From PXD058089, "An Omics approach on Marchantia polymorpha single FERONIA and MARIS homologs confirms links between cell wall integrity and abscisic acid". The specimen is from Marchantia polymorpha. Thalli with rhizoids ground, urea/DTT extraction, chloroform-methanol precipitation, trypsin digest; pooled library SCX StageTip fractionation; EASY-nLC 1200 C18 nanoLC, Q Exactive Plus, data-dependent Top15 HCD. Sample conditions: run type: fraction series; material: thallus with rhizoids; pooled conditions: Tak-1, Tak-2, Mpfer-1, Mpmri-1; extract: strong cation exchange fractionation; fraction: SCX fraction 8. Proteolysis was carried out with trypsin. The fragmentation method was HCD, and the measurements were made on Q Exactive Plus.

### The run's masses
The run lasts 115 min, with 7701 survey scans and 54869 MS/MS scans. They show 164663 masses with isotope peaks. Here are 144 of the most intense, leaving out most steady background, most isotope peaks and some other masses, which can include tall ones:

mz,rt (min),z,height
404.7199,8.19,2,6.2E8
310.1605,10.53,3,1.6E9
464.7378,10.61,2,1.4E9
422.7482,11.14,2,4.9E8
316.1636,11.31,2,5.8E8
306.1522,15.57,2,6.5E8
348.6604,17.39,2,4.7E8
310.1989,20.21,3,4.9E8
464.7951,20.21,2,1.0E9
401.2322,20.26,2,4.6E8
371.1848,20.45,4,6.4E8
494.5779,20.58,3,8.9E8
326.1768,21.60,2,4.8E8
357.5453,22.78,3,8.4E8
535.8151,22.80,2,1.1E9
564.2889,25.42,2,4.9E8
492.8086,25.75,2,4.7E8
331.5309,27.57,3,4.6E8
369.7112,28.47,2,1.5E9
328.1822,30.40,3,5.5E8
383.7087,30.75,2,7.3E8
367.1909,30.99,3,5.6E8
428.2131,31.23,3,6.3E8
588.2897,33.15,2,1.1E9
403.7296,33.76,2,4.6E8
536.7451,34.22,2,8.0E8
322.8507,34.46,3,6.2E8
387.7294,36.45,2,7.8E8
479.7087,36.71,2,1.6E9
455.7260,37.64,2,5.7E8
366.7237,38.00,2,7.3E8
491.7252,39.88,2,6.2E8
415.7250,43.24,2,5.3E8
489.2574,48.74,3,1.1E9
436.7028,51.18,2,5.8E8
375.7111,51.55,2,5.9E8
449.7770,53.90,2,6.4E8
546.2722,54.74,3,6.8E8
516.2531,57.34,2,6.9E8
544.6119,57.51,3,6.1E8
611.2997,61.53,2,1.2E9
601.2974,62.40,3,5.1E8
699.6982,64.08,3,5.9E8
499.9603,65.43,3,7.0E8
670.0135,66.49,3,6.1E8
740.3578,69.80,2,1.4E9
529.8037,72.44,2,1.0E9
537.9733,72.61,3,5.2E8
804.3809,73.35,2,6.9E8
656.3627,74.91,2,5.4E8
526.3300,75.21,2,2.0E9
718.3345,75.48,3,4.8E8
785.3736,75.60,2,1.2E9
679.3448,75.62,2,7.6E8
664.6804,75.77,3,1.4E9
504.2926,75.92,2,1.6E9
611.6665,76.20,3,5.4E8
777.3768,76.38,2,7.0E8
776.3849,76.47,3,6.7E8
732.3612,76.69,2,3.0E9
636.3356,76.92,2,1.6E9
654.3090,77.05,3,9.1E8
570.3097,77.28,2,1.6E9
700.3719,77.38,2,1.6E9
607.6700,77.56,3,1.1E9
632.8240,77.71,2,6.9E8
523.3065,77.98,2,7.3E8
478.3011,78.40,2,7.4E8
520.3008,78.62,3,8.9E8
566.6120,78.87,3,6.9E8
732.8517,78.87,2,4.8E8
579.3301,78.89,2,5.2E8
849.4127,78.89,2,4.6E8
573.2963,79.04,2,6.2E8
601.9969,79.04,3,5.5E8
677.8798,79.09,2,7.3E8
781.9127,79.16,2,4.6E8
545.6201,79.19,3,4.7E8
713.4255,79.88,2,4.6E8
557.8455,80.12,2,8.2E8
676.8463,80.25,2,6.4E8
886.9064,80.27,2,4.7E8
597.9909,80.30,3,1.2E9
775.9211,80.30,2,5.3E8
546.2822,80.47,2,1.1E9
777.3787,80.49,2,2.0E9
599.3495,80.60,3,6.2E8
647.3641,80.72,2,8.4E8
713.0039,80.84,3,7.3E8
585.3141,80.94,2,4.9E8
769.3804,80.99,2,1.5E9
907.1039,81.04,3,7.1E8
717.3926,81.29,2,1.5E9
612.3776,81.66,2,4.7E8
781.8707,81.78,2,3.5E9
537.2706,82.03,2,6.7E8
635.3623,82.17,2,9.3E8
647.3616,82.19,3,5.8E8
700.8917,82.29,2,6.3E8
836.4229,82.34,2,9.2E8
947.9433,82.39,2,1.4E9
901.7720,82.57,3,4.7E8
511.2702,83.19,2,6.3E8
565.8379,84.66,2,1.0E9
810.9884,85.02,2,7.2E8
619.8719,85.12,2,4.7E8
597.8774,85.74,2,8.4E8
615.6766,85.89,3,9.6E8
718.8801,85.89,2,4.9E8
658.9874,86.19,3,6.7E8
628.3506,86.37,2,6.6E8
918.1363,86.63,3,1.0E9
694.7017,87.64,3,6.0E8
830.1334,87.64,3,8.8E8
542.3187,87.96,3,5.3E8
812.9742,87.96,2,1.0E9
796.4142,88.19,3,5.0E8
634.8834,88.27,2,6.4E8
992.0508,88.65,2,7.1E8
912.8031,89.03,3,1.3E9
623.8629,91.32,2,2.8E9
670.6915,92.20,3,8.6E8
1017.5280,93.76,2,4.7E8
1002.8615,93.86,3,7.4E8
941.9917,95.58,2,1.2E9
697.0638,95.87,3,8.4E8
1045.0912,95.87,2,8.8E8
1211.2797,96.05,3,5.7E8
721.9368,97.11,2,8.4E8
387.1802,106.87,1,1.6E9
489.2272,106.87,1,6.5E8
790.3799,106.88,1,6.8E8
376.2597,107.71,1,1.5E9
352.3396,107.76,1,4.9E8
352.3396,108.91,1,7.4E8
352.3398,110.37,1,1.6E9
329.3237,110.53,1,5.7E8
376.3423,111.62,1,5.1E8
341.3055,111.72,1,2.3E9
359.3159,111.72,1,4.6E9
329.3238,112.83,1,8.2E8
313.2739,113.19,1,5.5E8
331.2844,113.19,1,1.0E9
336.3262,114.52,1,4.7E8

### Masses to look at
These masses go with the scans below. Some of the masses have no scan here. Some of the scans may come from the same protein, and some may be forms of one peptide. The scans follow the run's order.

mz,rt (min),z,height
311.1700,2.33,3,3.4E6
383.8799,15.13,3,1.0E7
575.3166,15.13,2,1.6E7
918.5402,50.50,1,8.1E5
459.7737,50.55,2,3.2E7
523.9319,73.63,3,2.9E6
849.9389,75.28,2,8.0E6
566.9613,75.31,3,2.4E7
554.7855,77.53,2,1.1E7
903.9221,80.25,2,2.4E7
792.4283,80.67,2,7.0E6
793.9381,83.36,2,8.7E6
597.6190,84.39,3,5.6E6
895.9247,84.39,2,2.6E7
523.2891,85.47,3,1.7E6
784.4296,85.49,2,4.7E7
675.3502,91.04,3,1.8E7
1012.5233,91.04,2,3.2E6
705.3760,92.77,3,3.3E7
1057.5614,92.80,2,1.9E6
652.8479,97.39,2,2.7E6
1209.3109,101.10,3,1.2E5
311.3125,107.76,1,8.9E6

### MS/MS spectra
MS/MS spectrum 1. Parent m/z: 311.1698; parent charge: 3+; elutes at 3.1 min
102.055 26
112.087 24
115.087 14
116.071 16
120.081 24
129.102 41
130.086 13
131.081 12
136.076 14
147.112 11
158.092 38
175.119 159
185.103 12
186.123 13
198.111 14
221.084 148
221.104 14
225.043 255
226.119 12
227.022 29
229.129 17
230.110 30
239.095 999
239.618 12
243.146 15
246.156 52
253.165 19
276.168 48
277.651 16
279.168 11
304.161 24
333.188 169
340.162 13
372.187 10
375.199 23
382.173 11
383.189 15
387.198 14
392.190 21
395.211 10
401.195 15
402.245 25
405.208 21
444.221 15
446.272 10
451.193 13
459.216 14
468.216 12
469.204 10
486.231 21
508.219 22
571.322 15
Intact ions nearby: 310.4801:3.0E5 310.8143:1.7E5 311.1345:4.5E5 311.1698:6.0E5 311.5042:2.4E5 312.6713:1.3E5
Best match: KGADSAGVAR
Estimated confidence: 95%
Protein: E2 ubiquitin-conjugating enzyme (Mp_7g09720, A0AAF6BXV5)
Fragment ions: 112.087 = immonium R-NH3, 120.081 = b(3)-H2O^2, 158.092 = y(1)-NH3, 175.119 = y(1), 186.123 = b(2), 221.104 = b(5)-H2O^2, 229.129 = y(2)-NH3, 230.110 = b(5)^2, 246.156 = y(2), 372.187 = b(4), 402.245 = y(4), 459.216 = b(5)

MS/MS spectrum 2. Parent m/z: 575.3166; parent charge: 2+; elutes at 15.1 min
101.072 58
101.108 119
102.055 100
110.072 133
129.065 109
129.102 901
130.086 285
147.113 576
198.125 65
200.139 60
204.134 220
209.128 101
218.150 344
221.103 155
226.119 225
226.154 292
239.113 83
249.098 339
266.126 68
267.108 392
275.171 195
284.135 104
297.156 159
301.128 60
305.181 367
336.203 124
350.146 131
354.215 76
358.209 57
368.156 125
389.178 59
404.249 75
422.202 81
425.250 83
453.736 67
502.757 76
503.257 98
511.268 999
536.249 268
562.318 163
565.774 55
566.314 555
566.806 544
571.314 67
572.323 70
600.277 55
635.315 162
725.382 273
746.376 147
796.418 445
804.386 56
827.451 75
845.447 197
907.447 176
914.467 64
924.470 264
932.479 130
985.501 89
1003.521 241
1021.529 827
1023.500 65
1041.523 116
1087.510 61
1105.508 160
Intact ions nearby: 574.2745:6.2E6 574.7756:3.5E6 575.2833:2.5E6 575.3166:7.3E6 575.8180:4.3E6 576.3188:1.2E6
Best match: KPQAYGTVSAK
Estimated confidence: 99%
Protein: Rhodanese domain-containing protein (AXG93_115s1530, A0A176W7L3)
Fragment ions: 101.072 = immonium Q, 101.108 = a(1), 129.102 = y(1)-H2O, 130.086 = y(1)-NH3, 147.113 = y(1), 198.125 = int. PQ-CO, 200.139 = y(2)-H2O, 209.128 = b(2)-NH3, 218.150 = y(2), 226.119 = int. PQ, 226.154 = b(2), 297.156 = int. PQA, 305.181 = y(3), 336.203 = b(3)-H2O, 354.215 = b(3), 404.249 = y(4), 425.250 = b(4), 453.736 = y(9)-H2O^2, 502.757 = y(10)-NH3^2, 511.268 = y(10)^2, 562.318 = y(6), 566.314 = precursor-H2O^2, 566.806 = precursor-NH3^2, 725.382 = y(7), 746.376 = b(7), 796.418 = y(8), 845.447 = b(8), 907.447 = y(9)-NH3, 914.467 = b(9)-H2O, 924.470 = y(9), 932.479 = b(9), 985.501 = b(10)-H2O, 1003.521 = b(10), 1021.529 = y(10)

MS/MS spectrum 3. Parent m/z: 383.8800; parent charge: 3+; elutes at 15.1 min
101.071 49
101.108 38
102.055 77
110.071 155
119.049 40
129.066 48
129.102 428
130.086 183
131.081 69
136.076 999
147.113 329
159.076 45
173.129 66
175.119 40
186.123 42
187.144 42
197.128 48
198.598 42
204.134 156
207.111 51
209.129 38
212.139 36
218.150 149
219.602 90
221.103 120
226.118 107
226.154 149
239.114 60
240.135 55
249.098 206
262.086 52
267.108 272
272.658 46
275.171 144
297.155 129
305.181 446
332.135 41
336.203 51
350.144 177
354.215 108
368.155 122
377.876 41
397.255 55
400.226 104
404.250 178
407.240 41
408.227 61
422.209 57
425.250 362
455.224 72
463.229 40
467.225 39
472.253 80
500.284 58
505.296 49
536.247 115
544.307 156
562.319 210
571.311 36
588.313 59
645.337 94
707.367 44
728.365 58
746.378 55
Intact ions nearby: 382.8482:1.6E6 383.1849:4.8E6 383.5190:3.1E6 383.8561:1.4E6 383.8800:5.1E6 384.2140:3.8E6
Same neutral mass as scan 2, in a different charge state and at about the same time. Recurring here: scan 2's b(3), b(4), b(7), y(1), y(2), y(3), y(4) and y(6).
Best match: KPQAYGTVSAK
Estimated confidence: 99%
Protein: Rhodanese domain-containing protein (AXG93_115s1530, A0A176W7L3)
Fragment ions: 101.071 = immonium Q, 101.108 = a(1), 129.102 = y(1)-H2O, 130.086 = y(1)-NH3, 131.081 = int. GT-CO, 136.076 = immonium Y, 147.113 = y(1), 159.076 = int. GT, 209.129 = b(2)-NH3, 218.150 = y(2), 226.118 = int. PQ, 226.154 = b(2), 272.658 = y(6)-H2O^2, 297.155 = int. PQA, 305.181 = y(3), 336.203 = b(3)-H2O, 354.215 = b(3), 377.876 = precursor-H2O^3, 397.255 = a(4), 404.250 = y(4), 407.240 = b(4)-H2O, 408.227 = b(4)-NH3, 425.250 = b(4), 505.296 = y(5), 544.307 = y(6)-H2O, 562.319 = y(6), 588.313 = b(5), 645.337 = b(6), 707.367 = y(7)-H2O, 728.365 = b(7)-H2O, 746.378 = b(7)

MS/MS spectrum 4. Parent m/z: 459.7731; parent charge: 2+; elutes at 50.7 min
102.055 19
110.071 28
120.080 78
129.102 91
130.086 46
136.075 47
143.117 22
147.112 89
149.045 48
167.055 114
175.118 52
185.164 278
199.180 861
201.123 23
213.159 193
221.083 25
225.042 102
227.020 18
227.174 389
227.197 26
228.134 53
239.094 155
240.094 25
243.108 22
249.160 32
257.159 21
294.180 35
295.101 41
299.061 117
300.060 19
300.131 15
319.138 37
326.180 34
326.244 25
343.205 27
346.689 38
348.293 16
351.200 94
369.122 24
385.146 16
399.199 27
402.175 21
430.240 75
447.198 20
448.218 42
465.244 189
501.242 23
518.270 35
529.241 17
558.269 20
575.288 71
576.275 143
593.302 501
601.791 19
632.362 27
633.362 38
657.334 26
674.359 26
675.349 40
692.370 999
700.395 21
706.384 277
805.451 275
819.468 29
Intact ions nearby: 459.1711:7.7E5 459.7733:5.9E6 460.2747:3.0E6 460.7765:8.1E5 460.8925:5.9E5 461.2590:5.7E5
Best match: LLVQNGFK
Estimated confidence: 99%
Protein: Rhodanese domain-containing protein (AXG93_115s1530, A0A176W7L3)
Fragment ions: 120.080 = immonium F, 129.102 = y(1)-H2O, 130.086 = y(1)-NH3, 147.112 = y(1), 199.180 = a(2), 227.174 = b(2), 228.134 = int. VQ, 243.108 = int. QN, 294.180 = y(2), 300.131 = int. QNG, 319.138 = int. NGF, 326.244 = b(3), 346.689 = y(6)^2, 351.200 = y(3), 399.199 = int. VQNG, 447.198 = int. QNGF, 448.218 = y(4)-NH3, 465.244 = y(4), 576.275 = y(5)-NH3, 593.302 = y(5), 675.349 = y(6)-NH3, 692.370 = y(6), 805.451 = y(7)
Likely also present: VLIYSPAR/2 at m/z 459.77, with 175.118 = y(1), 213.159 = b(2), 343.205 = y(3), 430.240 = y(4), 706.384 = y(6), 819.468 = y(7)

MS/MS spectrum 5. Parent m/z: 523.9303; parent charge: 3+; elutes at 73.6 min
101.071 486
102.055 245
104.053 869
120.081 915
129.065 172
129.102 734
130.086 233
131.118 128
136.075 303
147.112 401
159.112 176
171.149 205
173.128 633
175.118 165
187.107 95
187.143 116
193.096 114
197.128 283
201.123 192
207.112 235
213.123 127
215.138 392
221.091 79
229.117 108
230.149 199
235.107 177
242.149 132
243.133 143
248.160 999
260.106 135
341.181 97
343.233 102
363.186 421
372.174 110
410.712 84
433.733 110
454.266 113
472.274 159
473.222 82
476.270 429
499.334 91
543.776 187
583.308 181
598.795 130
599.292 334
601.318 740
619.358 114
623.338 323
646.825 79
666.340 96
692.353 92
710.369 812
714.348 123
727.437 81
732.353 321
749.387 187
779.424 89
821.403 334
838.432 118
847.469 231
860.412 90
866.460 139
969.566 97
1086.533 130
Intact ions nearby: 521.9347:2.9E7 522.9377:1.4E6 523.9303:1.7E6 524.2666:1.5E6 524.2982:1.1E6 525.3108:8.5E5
Best match: KTLEEMQSFLDTK
Estimated confidence: 99%
Protein: Rhodanese domain-containing protein (AXG93_115s1530, A0A176W7L3)
Fragment ions: 101.071 = immonium Q, 102.055 = immonium E, 104.053 = immonium M, 120.081 = immonium F, 129.102 = y(1)-H2O, 130.086 = y(1)-NH3, 147.112 = y(1), 187.143 = int. TL-CO, 197.128 = int. TL-H2O, 201.123 = int. LD-CO, 207.112 = int. SF-CO, 213.123 = b(2)-NH3, 215.138 = int. TL, 229.117 = int. LD, 230.149 = b(2), 235.107 = int. SF, 243.133 = int. LE, 248.160 = y(2), 260.106 = int. MQ, 343.233 = b(3), 363.186 = y(3), 372.174 = int. LEE, 410.712 = y(7)-H2O^2, 454.266 = b(4)-H2O, 472.274 = b(4), 473.222 = int. TLEE, 476.270 = y(4), 583.308 = b(5)-H2O, 601.318 = b(5), 623.338 = y(5), 692.353 = y(6)-H2O, 710.369 = y(6), 714.348 = b(6)-H2O, 732.353 = b(6), 821.403 = y(7)-NH3, 838.432 = y(7), 860.412 = b(7)

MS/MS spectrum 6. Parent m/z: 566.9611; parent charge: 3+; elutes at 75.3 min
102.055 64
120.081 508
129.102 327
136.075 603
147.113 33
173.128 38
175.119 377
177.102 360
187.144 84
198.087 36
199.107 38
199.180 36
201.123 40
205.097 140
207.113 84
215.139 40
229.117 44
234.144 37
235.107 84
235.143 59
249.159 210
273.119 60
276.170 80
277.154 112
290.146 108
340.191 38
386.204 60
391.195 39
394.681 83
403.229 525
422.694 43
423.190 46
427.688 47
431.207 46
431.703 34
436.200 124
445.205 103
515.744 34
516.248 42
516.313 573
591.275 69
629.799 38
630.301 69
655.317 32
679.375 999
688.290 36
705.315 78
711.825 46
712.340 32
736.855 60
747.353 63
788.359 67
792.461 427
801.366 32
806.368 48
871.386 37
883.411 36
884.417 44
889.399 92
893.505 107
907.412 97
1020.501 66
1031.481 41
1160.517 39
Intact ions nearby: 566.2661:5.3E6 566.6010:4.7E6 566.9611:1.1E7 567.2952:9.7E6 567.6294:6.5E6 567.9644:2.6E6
Best match: FKDAENTTLYILDR
Estimated confidence: 98%
Protein: Rhodanese domain-containing protein (AXG93_115s1530, A0A176W7L3)
Fragment ions: 102.055 = immonium E, 120.081 = immonium F, 136.075 = immonium Y, 175.119 = y(1), 187.144 = int. TL-CO, 201.123 = int. LD-CO, 215.139 = int. TL, 229.117 = int. LD, 249.159 = int. LY-CO, 273.119 = y(2)-NH3, 276.170 = b(2), 277.154 = int. LY, 290.146 = y(2), 340.191 = y(5)^2, 386.204 = y(3)-NH3, 391.195 = b(3), 394.681 = b(7)-H2O^2, 403.229 = y(3), 445.205 = b(4)-NH3, 516.313 = y(4), 591.275 = b(5), 679.375 = y(5), 688.290 = b(6)-NH3, 705.315 = b(6), 788.359 = b(7)-H2O, 792.461 = y(6), 806.368 = b(7), 889.399 = b(8)-H2O, 893.505 = y(7), 907.412 = b(8), 1020.501 = b(9)

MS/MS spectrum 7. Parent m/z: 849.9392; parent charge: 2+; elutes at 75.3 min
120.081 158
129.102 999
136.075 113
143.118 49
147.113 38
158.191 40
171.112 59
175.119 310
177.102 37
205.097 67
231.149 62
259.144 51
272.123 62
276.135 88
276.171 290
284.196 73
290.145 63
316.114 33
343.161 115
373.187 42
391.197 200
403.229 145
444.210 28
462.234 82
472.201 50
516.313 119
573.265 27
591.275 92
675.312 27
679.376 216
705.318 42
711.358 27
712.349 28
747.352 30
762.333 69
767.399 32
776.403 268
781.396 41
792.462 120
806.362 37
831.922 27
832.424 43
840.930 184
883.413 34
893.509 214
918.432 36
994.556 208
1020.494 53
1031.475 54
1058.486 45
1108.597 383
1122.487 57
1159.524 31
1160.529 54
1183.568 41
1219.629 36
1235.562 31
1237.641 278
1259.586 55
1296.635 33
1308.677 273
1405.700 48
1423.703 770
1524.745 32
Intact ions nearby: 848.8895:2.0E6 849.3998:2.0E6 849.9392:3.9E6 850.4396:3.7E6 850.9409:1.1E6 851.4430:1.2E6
The same neutral mass as scan 6, in a different charge state and at about the same time. The peaks in common include scan 6's b(9), y(1), y(2), y(3), y(4), y(5), y(6) and y(7).
Best match: FKDAENTTLYILDR
Estimated confidence: 99%
Protein: Rhodanese domain-containing protein (AXG93_115s1530, A0A176W7L3)
Fragment ions: 120.081 = immonium F, 136.075 = immonium Y, 175.119 = y(1), 259.144 = b(2)-NH3, 276.171 = b(2), 290.145 = y(2), 316.114 = int. DAE, 373.187 = b(3)-H2O, 391.197 = b(3), 403.229 = y(3), 444.210 = int. KDAE, 462.234 = b(4), 516.313 = y(4), 573.265 = b(5)-H2O, 591.275 = b(5), 679.376 = y(5), 705.318 = b(6), 712.349 = y(12)^2, 767.399 = y(13)-H2O^2, 776.403 = y(13)^2, 792.462 = y(6), 806.362 = b(7), 840.930 = precursor-H2O^2, 893.509 = y(7), 994.556 = y(8), 1020.494 = b(9), 1108.597 = y(9), 1183.568 = b(10), 1219.629 = y(10)-H2O, 1237.641 = y(10), 1296.635 = b(11), 1308.677 = y(11), 1405.700 = y(12)-H2O, 1423.703 = y(12), 1524.745 = b(13)

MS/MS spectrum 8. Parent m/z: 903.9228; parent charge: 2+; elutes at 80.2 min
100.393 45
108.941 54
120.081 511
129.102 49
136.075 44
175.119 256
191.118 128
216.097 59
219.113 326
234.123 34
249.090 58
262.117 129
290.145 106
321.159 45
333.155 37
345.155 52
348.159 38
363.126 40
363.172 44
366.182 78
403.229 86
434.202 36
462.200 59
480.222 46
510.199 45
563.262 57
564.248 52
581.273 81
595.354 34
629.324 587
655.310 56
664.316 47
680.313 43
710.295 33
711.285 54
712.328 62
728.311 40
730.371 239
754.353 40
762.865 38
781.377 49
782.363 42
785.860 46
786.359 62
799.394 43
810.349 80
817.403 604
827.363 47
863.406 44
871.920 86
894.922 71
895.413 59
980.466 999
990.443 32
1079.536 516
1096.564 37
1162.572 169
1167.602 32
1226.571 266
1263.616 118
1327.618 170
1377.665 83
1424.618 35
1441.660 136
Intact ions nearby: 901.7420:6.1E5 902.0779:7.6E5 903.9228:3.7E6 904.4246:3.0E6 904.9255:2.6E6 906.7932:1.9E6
Best match: FAFNTM(ox)VYSTPEIDR
Estimated confidence: 99%
Protein: 3-isopropylmalate dehydrogenase (AXG93_3818s1320, A0A176VGV6)
Fragment ions: 120.081 = immonium F, 136.075 = immonium Y, 175.119 = y(1), 191.118 = a(2), 216.097 = int. NT, 219.113 = b(2), 234.123 = int. FN-CO, 249.090 = int. TM(ox), 262.117 = int. FN, 290.145 = y(2), 333.155 = int. AFN, 348.159 = int. TM(ox)V, 366.182 = b(3), 403.229 = y(3), 434.202 = int. AFNT, 462.200 = int. NTM(ox)V, 480.222 = b(4), 510.199 = int. FNTM(ox), 563.262 = b(5)-H2O, 564.248 = b(5)-NH3, 581.273 = b(5), 629.324 = y(5), 655.310 = y(11)-H2O^2, 664.316 = y(11)^2, 710.295 = b(6)-H2O, 711.285 = b(6)-NH3, 712.328 = y(12)-H2O^2, 728.311 = b(6), 730.371 = y(6), 785.860 = y(13)-H2O^2, 786.359 = y(13)-NH3^2, 799.394 = y(7)-H2O, 810.349 = b(7)-NH3, 817.403 = y(7), 871.920 = precursor-CH4SO^2, 894.922 = precursor-H2O^2, 895.413 = precursor-NH3^2, 980.466 = y(8), 990.443 = b(8), 1079.536 = y(9), 1162.572 = y(10)-CH4SO, 1226.571 = y(10), 1263.616 = y(11)-CH4SO, 1327.618 = y(11), 1377.665 = y(12)-CH4SO, 1441.660 = y(12)

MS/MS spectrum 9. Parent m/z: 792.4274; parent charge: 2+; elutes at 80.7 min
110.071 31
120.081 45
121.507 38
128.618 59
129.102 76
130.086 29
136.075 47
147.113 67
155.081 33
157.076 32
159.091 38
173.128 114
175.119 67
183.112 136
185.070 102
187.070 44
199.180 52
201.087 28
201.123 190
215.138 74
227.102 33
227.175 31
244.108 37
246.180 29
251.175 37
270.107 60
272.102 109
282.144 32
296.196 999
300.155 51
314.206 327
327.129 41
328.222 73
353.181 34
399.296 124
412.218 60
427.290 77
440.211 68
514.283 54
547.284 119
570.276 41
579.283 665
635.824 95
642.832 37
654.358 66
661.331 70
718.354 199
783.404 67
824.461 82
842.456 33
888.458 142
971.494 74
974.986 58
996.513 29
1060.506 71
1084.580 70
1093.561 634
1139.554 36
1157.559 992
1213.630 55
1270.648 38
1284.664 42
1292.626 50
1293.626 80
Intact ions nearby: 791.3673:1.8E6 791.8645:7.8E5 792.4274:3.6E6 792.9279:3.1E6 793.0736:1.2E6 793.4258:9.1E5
Best match: VTLLPGDGIGPEIM(ox)R
Estimated confidence: 99%
Protein: 3-isopropylmalate dehydrogenase (AXG93_3818s1320, A0A176VGV6)
Fragment ions: 155.081 = int. PG, 173.128 = a(2), 175.119 = y(1), 183.112 = b(2)-H2O, 199.180 = int. LL-CO, 201.123 = b(2), 215.138 = int. TL, 227.102 = int. PE, 227.175 = int. LL, 270.107 = int. PGD, 296.196 = b(3)-H2O, 314.206 = b(3), 327.129 = int. PGDG, 328.222 = int. TLL, 399.296 = a(4), 427.290 = b(4), 440.211 = int. PGDGI, 547.284 = y(11)-CH4SO^2, 570.276 = y(11)-H2O^2, 579.283 = y(11)^2, 635.824 = y(12)^2, 654.358 = y(6)-CH4SO, 661.331 = y(5), 718.354 = y(6), 824.461 = y(8)-CH4SO, 888.458 = y(8), 996.513 = y(10)-CH4SO, 1060.506 = y(10), 1093.561 = y(11)-CH4SO, 1139.554 = y(11)-H2O, 1157.559 = y(11), 1270.648 = y(12)

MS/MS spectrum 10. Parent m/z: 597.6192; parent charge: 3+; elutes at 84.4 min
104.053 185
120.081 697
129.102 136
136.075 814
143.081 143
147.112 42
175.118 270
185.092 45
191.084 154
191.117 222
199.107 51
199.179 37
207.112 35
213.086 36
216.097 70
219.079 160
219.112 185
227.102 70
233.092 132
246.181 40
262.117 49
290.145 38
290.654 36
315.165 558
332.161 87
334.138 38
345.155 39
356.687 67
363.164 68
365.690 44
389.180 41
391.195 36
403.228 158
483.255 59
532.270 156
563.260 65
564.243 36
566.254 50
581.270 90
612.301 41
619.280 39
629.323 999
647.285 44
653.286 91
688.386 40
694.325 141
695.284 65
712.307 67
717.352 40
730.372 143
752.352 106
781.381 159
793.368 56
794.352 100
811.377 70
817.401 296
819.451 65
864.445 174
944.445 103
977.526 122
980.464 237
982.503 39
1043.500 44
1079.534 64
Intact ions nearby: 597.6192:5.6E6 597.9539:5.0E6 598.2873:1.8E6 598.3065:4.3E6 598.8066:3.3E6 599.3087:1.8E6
Compared with scan 8, the neutral mass is about 16.00 Da lighter. Recurring here: scan 8's y(1), y(2), y(3), y(5), y(6), y(7), y(8) and y(9). Shifted by that mass: scan 8's b(6) to 712.307.
Best match: FAFNTMVYSTPEIDR
Estimated confidence: 99%
Protein: 3-isopropylmalate dehydrogenase (AXG93_3818s1320, A0A176VGV6)
Fragment ions: 104.053 = immonium M, 120.081 = immonium F, 136.075 = immonium Y, 175.118 = y(1), 191.117 = a(2), 199.107 = int. TP, 216.097 = int. NT, 219.112 = b(2), 227.102 = int. PE, 262.117 = int. FN, 290.145 = y(2), 315.165 = y(5)^2, 332.161 = int. TMV, 345.155 = int. FNT-H2O, 356.687 = y(6)-H2O^2, 363.164 = int. FNT, 365.690 = y(6)^2, 403.228 = y(3), 532.270 = y(4), 563.260 = b(5)-H2O, 564.243 = b(5)-NH3, 581.270 = b(5), 612.301 = y(5)-NH3, 629.323 = y(5), 695.284 = b(6)-NH3, 712.307 = b(6), 730.372 = y(6), 793.368 = b(7)-H2O, 794.352 = b(7)-NH3, 811.377 = b(7), 817.401 = y(7), 980.464 = y(8), 1079.534 = y(9)

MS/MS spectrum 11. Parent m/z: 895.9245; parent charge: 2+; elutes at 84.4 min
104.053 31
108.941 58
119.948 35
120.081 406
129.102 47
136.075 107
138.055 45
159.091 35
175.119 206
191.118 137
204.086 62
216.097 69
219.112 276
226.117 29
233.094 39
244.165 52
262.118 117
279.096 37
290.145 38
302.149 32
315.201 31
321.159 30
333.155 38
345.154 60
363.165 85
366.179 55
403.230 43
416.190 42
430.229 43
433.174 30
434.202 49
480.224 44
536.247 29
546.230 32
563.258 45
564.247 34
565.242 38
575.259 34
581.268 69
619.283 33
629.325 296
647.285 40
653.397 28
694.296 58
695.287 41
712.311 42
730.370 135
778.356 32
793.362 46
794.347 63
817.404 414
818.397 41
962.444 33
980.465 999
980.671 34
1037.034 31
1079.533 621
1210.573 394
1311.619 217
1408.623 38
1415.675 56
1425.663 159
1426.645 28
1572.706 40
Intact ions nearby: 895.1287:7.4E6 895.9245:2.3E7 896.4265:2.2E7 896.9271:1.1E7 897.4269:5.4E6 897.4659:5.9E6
Same neutral mass as scan 10, in a different charge state and at about the same time. Recurring here: scan 10's y(1), y(2), y(3), y(5), y(6), y(7), y(8) and y(9).
Best match: FAFNTMVYSTPEIDR
Estimated confidence: 99%
Protein: 3-isopropylmalate dehydrogenase (AXG93_3818s1320, A0A176VGV6)
Fragment ions: 104.053 = immonium M, 120.081 = immonium F, 136.075 = immonium Y, 175.119 = y(1), 191.118 = a(2), 216.097 = int. NT, 219.112 = b(2), 233.094 = int. TM, 262.118 = int. FN, 290.145 = y(2), 333.155 = int. AFN, 345.154 = int. FNT-H2O, 363.165 = int. FNT, 366.179 = b(3), 403.230 = y(3), 434.202 = int. AFNT, 480.224 = b(4), 563.258 = b(5)-H2O, 564.247 = b(5)-NH3, 581.268 = b(5), 629.325 = y(5), 694.296 = b(6)-H2O, 695.287 = b(6)-NH3, 712.311 = b(6), 730.370 = y(6), 778.356 = y(13)-NH3^2, 793.362 = b(7)-H2O, 794.347 = b(7)-NH3, 817.404 = y(7), 980.465 = y(8), 1079.533 = y(9), 1210.573 = y(10), 1311.619 = y(11), 1425.663 = y(12)

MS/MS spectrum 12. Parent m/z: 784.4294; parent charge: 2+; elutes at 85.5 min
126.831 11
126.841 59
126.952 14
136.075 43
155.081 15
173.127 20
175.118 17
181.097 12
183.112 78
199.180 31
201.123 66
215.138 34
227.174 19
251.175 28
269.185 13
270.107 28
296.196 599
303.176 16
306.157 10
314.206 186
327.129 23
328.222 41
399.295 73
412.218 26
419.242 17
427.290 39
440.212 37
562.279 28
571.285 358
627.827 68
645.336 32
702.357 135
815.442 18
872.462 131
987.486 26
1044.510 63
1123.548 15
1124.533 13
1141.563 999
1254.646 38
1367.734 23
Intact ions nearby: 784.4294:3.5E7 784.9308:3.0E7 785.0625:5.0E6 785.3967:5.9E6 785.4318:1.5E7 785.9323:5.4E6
Relative to scan 9, the neutral mass is about 16.00 Da lighter. Recurring here: that scan's b(2), b(3), b(4) and y(1). Shifted by that mass: that scan's y(5) to 645.336, y(6) to 702.357, y(8) to 872.462, y(10) to 1044.510, y(11) to 1141.563.
Best match: VTLLPGDGIGPEIMR
Estimated confidence: 99%
Protein: 3-isopropylmalate dehydrogenase (AXG93_3818s1320, A0A176VGV6)
Fragment ions: 155.081 = int. PG, 173.127 = a(2), 175.118 = y(1), 183.112 = b(2)-H2O, 199.180 = int. LL-CO, 201.123 = b(2), 215.138 = int. TL, 227.174 = int. LL, 270.107 = int. PGD, 296.196 = b(3)-H2O, 306.157 = y(2), 314.206 = b(3), 327.129 = int. PGDG, 328.222 = int. TLL, 399.295 = a(4), 419.242 = y(3), 427.290 = b(4), 440.212 = int. PGDGI, 562.279 = y(11)-H2O^2, 571.285 = y(11)^2, 627.827 = y(12)^2, 645.336 = y(5), 702.357 = y(6), 815.442 = y(7), 872.462 = y(8), 987.486 = y(9), 1044.510 = y(10), 1123.548 = y(11)-H2O, 1124.533 = y(11)-NH3, 1141.563 = y(11), 1254.646 = y(12), 1367.734 = y(13)

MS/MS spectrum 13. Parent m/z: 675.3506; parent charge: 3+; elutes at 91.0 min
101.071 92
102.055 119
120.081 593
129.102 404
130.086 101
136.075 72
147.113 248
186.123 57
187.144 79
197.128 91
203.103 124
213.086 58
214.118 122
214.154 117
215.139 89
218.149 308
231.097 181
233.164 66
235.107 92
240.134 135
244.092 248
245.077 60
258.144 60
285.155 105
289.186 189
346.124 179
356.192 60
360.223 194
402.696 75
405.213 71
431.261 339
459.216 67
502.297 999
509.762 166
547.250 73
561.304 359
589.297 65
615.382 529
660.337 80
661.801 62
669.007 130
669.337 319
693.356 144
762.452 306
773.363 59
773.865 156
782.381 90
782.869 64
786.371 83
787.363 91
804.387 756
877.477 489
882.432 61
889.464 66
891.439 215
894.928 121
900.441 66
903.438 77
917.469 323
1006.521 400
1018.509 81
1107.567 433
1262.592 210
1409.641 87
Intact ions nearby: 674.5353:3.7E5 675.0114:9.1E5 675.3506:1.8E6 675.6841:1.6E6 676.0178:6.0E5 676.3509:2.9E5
Best match: KEFGVDQITEDFIAAAAAK
Estimated confidence: 99%
Protein: CRAL-TRIO domain-containing protein (AXG93_4316s1230, A0A176VT98)
Fragment ions: 101.071 = immonium Q, 102.055 = immonium E, 120.081 = immonium F, 129.102 = y(1)-H2O, 130.086 = y(1)-NH3, 147.113 = y(1), 187.144 = int. IT-CO, 197.128 = int. IT-H2O, 203.103 = int. TE-CO, 213.086 = int. TE-H2O, 214.118 = int. AAA, 215.139 = int. IT, 218.149 = y(2), 231.097 = int. TE, 240.134 = b(2)-H2O, 244.092 = int. DQ, 245.077 = int. ED, 258.144 = b(2), 285.155 = int. AAAA, 289.186 = y(3), 346.124 = int. TED, 360.223 = y(4), 402.696 = b(7)^2, 405.213 = b(3), 431.261 = y(5), 502.297 = y(6), 509.762 = b(9)^2, 561.304 = b(5), 615.382 = y(7), 762.452 = y(8), 786.371 = b(7)-H2O, 787.363 = b(7)-NH3, 804.387 = b(7), 877.477 = y(9), 900.441 = b(8)-NH3, 917.469 = b(8), 1006.521 = y(10), 1018.509 = b(9), 1107.567 = y(11), 1262.592 = b(11)

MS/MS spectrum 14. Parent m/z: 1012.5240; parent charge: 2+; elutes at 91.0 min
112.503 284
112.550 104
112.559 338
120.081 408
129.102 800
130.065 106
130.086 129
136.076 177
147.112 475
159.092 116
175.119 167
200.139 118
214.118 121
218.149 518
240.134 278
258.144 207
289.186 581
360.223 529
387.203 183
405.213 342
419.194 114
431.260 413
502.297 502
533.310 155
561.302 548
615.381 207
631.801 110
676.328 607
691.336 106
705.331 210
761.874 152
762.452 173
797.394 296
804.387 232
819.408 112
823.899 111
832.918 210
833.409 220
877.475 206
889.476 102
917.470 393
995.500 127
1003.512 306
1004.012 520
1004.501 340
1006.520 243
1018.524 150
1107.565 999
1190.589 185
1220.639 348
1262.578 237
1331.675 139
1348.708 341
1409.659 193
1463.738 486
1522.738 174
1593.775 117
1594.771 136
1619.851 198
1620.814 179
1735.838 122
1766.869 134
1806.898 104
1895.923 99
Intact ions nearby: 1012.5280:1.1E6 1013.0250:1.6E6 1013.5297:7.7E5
The same neutral mass as scan 13, at another charge and at about the same time. Recurring here: that scan's y(4), y(5), y(6), y(7), y(8), y(9), y(10) and y(11).
Best match: KEFGVDQITEDFIAAAAAK
Estimated confidence: 99%
Protein: CRAL-TRIO domain-containing protein (AXG93_4316s1230, A0A176VT98)
Fragment ions: 120.081 = immonium F, 129.102 = y(1)-H2O, 130.086 = y(1)-NH3, 147.112 = y(1), 200.139 = y(2)-H2O, 214.118 = int. AAA, 218.149 = y(2), 240.134 = b(2)-H2O, 258.144 = b(2), 289.186 = y(3), 360.223 = y(4), 387.203 = b(3)-H2O, 405.213 = b(3), 419.194 = int. FGVD, 431.260 = y(5), 502.297 = y(6), 533.310 = a(5), 561.302 = b(5), 615.381 = y(7), 631.801 = b(11)^2, 676.328 = b(6), 705.331 = b(12)^2, 761.874 = b(13)^2, 762.452 = y(8), 797.394 = b(14)^2, 804.387 = b(7), 823.899 = b(15)-H2O^2, 832.918 = b(15)^2, 877.475 = y(9), 889.476 = a(8), 917.470 = b(8), 1003.512 = precursor-H2O^2, 1004.012 = precursor-NH3^2, 1006.520 = y(10), 1018.524 = b(9), 1107.565 = y(11), 1220.639 = y(12), 1262.578 = b(11), 1331.675 = y(13)-NH3, 1348.708 = y(13), 1409.659 = b(12), 1463.738 = y(14), 1522.738 = b(13), 1593.775 = b(14), 1594.771 = b(14) M+1, 1735.838 = b(16), 1806.898 = b(17), 1895.923 = y(18)

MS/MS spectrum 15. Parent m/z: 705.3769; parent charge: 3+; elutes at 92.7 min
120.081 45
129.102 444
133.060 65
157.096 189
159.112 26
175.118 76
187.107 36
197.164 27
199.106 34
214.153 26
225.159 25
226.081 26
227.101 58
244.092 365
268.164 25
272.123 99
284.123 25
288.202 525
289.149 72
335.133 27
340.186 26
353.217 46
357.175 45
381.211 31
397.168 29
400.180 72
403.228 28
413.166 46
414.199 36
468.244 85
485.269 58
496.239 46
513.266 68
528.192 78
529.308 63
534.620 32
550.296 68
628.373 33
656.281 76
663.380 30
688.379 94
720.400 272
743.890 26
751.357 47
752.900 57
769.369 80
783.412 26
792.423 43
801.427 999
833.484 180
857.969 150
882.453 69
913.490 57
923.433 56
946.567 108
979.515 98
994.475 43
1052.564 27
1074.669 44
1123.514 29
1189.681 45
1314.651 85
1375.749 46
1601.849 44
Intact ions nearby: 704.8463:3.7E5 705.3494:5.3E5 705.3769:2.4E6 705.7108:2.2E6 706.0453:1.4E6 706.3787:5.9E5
Best match: GVDQLPEGEDKLLGIFDLR
Estimated confidence: 99%
Protein: CRAL-TRIO domain-containing protein (AXG93_4316s1230, A0A176VT98)
Fragment ions: 120.081 = immonium F, 129.102 = a(2), 157.096 = b(2), 175.118 = y(1), 199.106 = int. PE-CO, 227.101 = int. PE, 244.092 = int. DQ, 272.123 = b(3), 284.123 = int. PEG, 288.202 = y(2), 340.186 = int. LPE, 357.175 = int. DQL, 400.180 = b(4), 403.228 = y(3), 413.166 = int. PEGE, 468.244 = int. QLPE, 485.269 = a(5), 496.239 = b(5)-NH3, 513.266 = b(5), 528.192 = int. PEGED, 550.296 = y(4), 656.281 = int. PEGEDK, 663.380 = y(5), 688.379 = y(12)^2, 720.400 = y(6), 743.890 = y(13)-H2O^2, 752.900 = y(13)^2, 792.423 = y(14)-H2O^2, 801.427 = y(14)^2, 833.484 = y(7), 857.969 = y(15)^2, 913.490 = y(16)-NH3^2, 946.567 = y(8), 979.515 = y(17)^2, 1074.669 = y(9), 1189.681 = y(10), 1375.749 = y(12), 1601.849 = y(14)

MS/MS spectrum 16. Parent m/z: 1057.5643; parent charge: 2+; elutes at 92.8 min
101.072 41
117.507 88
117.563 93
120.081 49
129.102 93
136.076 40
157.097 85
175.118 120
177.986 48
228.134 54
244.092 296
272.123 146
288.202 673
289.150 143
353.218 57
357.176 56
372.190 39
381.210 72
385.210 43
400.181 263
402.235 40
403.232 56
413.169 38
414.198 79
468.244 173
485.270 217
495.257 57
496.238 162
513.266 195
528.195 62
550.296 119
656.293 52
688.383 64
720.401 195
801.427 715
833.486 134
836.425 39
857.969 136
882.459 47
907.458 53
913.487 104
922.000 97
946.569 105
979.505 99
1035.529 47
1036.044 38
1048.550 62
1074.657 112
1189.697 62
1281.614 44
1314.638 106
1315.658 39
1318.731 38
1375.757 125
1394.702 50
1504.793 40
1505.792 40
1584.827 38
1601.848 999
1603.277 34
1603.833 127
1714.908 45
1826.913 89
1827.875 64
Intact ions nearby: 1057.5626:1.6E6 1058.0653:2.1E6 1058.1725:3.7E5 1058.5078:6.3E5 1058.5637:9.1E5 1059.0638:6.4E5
The same neutral mass as scan 15, at another charge and at about the same time. Recurring here: scan 15's y(9), y(10), y(12), y(12)^2, y(14), y(14)^2, y(15)^2 and y(17)^2.
Best match: GVDQLPEGEDKLLGIFDLR
Estimated confidence: 99%
Protein: CRAL-TRIO domain-containing protein (AXG93_4316s1230, A0A176VT98)
Fragment ions: 101.072 = immonium Q, 120.081 = immonium F, 129.102 = a(2), 157.097 = b(2), 175.118 = y(1), 244.092 = int. DQ, 272.123 = b(3), 288.202 = y(2), 357.176 = int. DQL, 400.181 = b(4), 403.232 = y(3), 468.244 = int. QLPE, 485.270 = a(5), 495.257 = b(5)-H2O, 496.238 = b(5)-NH3, 513.266 = b(5), 528.195 = int. PEGED, 550.296 = y(4), 688.383 = y(12)^2, 720.401 = y(6), 801.427 = y(14)^2, 833.486 = y(7), 857.969 = y(15)^2, 913.487 = y(16)-NH3^2, 922.000 = y(16)^2, 946.569 = y(8), 979.505 = y(17)^2, 1048.550 = precursor-H2O^2, 1074.657 = y(9), 1189.697 = y(10), 1281.614 = b(12), 1318.731 = y(11), 1375.757 = y(12), 1394.702 = b(13), 1504.793 = y(13), 1505.792 = y(13) M+1, 1584.827 = y(14)-NH3, 1601.848 = y(14), 1826.913 = b(17)

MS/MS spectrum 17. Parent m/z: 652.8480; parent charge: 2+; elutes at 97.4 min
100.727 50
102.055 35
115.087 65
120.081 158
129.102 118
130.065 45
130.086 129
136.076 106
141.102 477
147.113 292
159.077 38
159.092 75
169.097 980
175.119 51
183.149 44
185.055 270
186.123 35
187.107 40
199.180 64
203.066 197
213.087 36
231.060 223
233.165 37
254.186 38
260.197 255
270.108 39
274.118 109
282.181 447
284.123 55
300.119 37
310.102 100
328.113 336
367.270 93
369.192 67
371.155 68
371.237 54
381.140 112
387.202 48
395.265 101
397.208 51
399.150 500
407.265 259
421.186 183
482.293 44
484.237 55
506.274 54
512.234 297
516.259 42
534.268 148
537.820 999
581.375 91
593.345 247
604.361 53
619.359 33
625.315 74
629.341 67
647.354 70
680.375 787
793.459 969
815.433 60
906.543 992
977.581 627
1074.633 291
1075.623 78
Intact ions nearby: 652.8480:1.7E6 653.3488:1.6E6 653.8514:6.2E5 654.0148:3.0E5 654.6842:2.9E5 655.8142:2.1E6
Best match: DDPALISWFLK
Estimated confidence: 99%
Protein: CRAL-TRIO domain-containing protein (AXG93_4316s1230, A0A176VT98)
Fragment ions: 120.081 = immonium F, 129.102 = y(1)-H2O, 130.086 = y(1)-NH3, 141.102 = int. PA-CO, 147.113 = y(1), 159.092 = immonium W, 169.097 = int. PA, 203.066 = a(2), 213.087 = int. DP, 231.060 = b(2), 260.197 = y(2), 274.118 = int. SW, 282.181 = int. PAL, 284.123 = int. DPA, 300.119 = a(3), 310.102 = b(3)-H2O, 328.113 = b(3), 369.192 = int. ISW-H2O, 371.155 = a(4), 381.140 = b(4)-H2O, 387.202 = int. ISW, 395.265 = int. PALI, 397.208 = int. DPAL, 399.150 = b(4), 407.265 = y(3), 421.186 = int. SWF, 484.237 = a(5), 512.234 = b(5), 534.268 = int. ISWF, 537.820 = y(9)^2, 593.345 = y(4), 625.315 = b(6), 680.375 = y(5), 793.459 = y(6), 906.543 = y(7), 977.581 = y(8), 1074.633 = y(9)

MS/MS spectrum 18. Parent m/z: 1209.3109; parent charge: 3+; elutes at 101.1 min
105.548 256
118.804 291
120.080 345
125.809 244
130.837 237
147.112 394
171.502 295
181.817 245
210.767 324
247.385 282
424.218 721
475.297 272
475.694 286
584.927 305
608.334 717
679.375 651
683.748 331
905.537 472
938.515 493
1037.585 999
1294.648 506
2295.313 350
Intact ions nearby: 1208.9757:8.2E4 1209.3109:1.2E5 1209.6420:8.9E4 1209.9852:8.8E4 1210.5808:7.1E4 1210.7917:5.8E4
Best match: LVGGAALDALGVPLPDDTLASC(cam)LESNAVLLAAIGGYK isolated at M+1
Estimated confidence: 60%
Protein: 3-isopropylmalate dehydrogenase (AXG93_3818s1320, A0A176VGV6), if the peptide is right
Fragment ions: 147.112 = y(1), 424.218 = y(4), 608.334 = y(6), 679.375 = y(7), 905.537 = y(9), 938.515 = b(11), 1037.585 = b(12), 1294.648 = y(25)^2

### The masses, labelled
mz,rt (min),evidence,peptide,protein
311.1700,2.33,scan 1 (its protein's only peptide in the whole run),KGADSAGVAR,E2 ubiquitin-conjugating enzyme (A0AAF6BXV5) (rests on one peptide)
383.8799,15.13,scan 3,KPQAYGTVSAK,Rhodanese domain-containing protein (A0A176W7L3)
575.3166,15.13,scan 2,KPQAYGTVSAK,Rhodanese domain-containing protein (A0A176W7L3)
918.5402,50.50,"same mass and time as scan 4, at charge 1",LLVQNGFK,Rhodanese domain-containing protein (A0A176W7L3)
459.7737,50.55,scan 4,LLVQNGFK,Rhodanese domain-containing protein (A0A176W7L3)
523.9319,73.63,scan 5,KTLEEMQSFLDTK,Rhodanese domain-containing protein (A0A176W7L3)
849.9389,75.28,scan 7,FKDAENTTLYILDR,Rhodanese domain-containing protein (A0A176W7L3)
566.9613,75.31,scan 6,FKDAENTTLYILDR,Rhodanese domain-containing protein (A0A176W7L3)
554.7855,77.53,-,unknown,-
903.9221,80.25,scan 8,FAFNTM(ox)VYSTPEIDR,3-isopropylmalate dehydrogenase (A0A176VGV6)
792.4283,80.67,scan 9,VTLLPGDGIGPEIM(ox)R,3-isopropylmalate dehydrogenase (A0A176VGV6)
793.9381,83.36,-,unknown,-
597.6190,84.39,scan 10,FAFNTMVYSTPEIDR,3-isopropylmalate dehydrogenase (A0A176VGV6)
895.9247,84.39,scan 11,FAFNTMVYSTPEIDR,3-isopropylmalate dehydrogenase (A0A176VGV6)
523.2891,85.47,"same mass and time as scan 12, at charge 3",VTLLPGDGIGPEIMR,3-isopropylmalate dehydrogenase (A0A176VGV6)
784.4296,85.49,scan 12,VTLLPGDGIGPEIMR,3-isopropylmalate dehydrogenase (A0A176VGV6)
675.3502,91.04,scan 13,KEFGVDQITEDFIAAAAAK,CRAL-TRIO domain-containing protein (A0A176VT98)
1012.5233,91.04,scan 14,KEFGVDQITEDFIAAAAAK,CRAL-TRIO domain-containing protein (A0A176VT98)
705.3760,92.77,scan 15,GVDQLPEGEDKLLGIFDLR,CRAL-TRIO domain-containing protein (A0A176VT98)
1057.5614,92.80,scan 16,GVDQLPEGEDKLLGIFDLR,CRAL-TRIO domain-containing protein (A0A176VT98)
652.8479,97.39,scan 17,DDPALISWFLK,CRAL-TRIO domain-containing protein (A0A176VT98)
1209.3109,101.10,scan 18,LVGGAALDALGVPLPDDTLASC(cam)LESNAVLLAAIGGYK isolated at M+1 (uncertain),"3-isopropylmalate dehydrogenase (A0A176VGV6), if the peptide is right"
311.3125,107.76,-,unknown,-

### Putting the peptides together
- Scans 2, 3, 4, 5, 6 and 7: 4 peptides of Rhodanese domain-containing protein (AXG93_115s1530, A0A176W7L3). These scans cover residues 163-173, 232-245, 256-263 and 359-371 of its 586 residues.
- Scans 8, 9, 10, 11 and 12: 2 peptides of 3-isopropylmalate dehydrogenase (AXG93_3818s1320, A0A176VGV6). These scans cover residues 53-67 and 205-219 of its 416 residues. Scan 18 may belong here too.
- Scans 13, 14, 15, 16 and 17: 3 peptides of CRAL-TRIO domain-containing protein (AXG93_4316s1230, A0A176VT98). These scans cover residues 105-115, 136-154 and 199-217 of its 343 residues.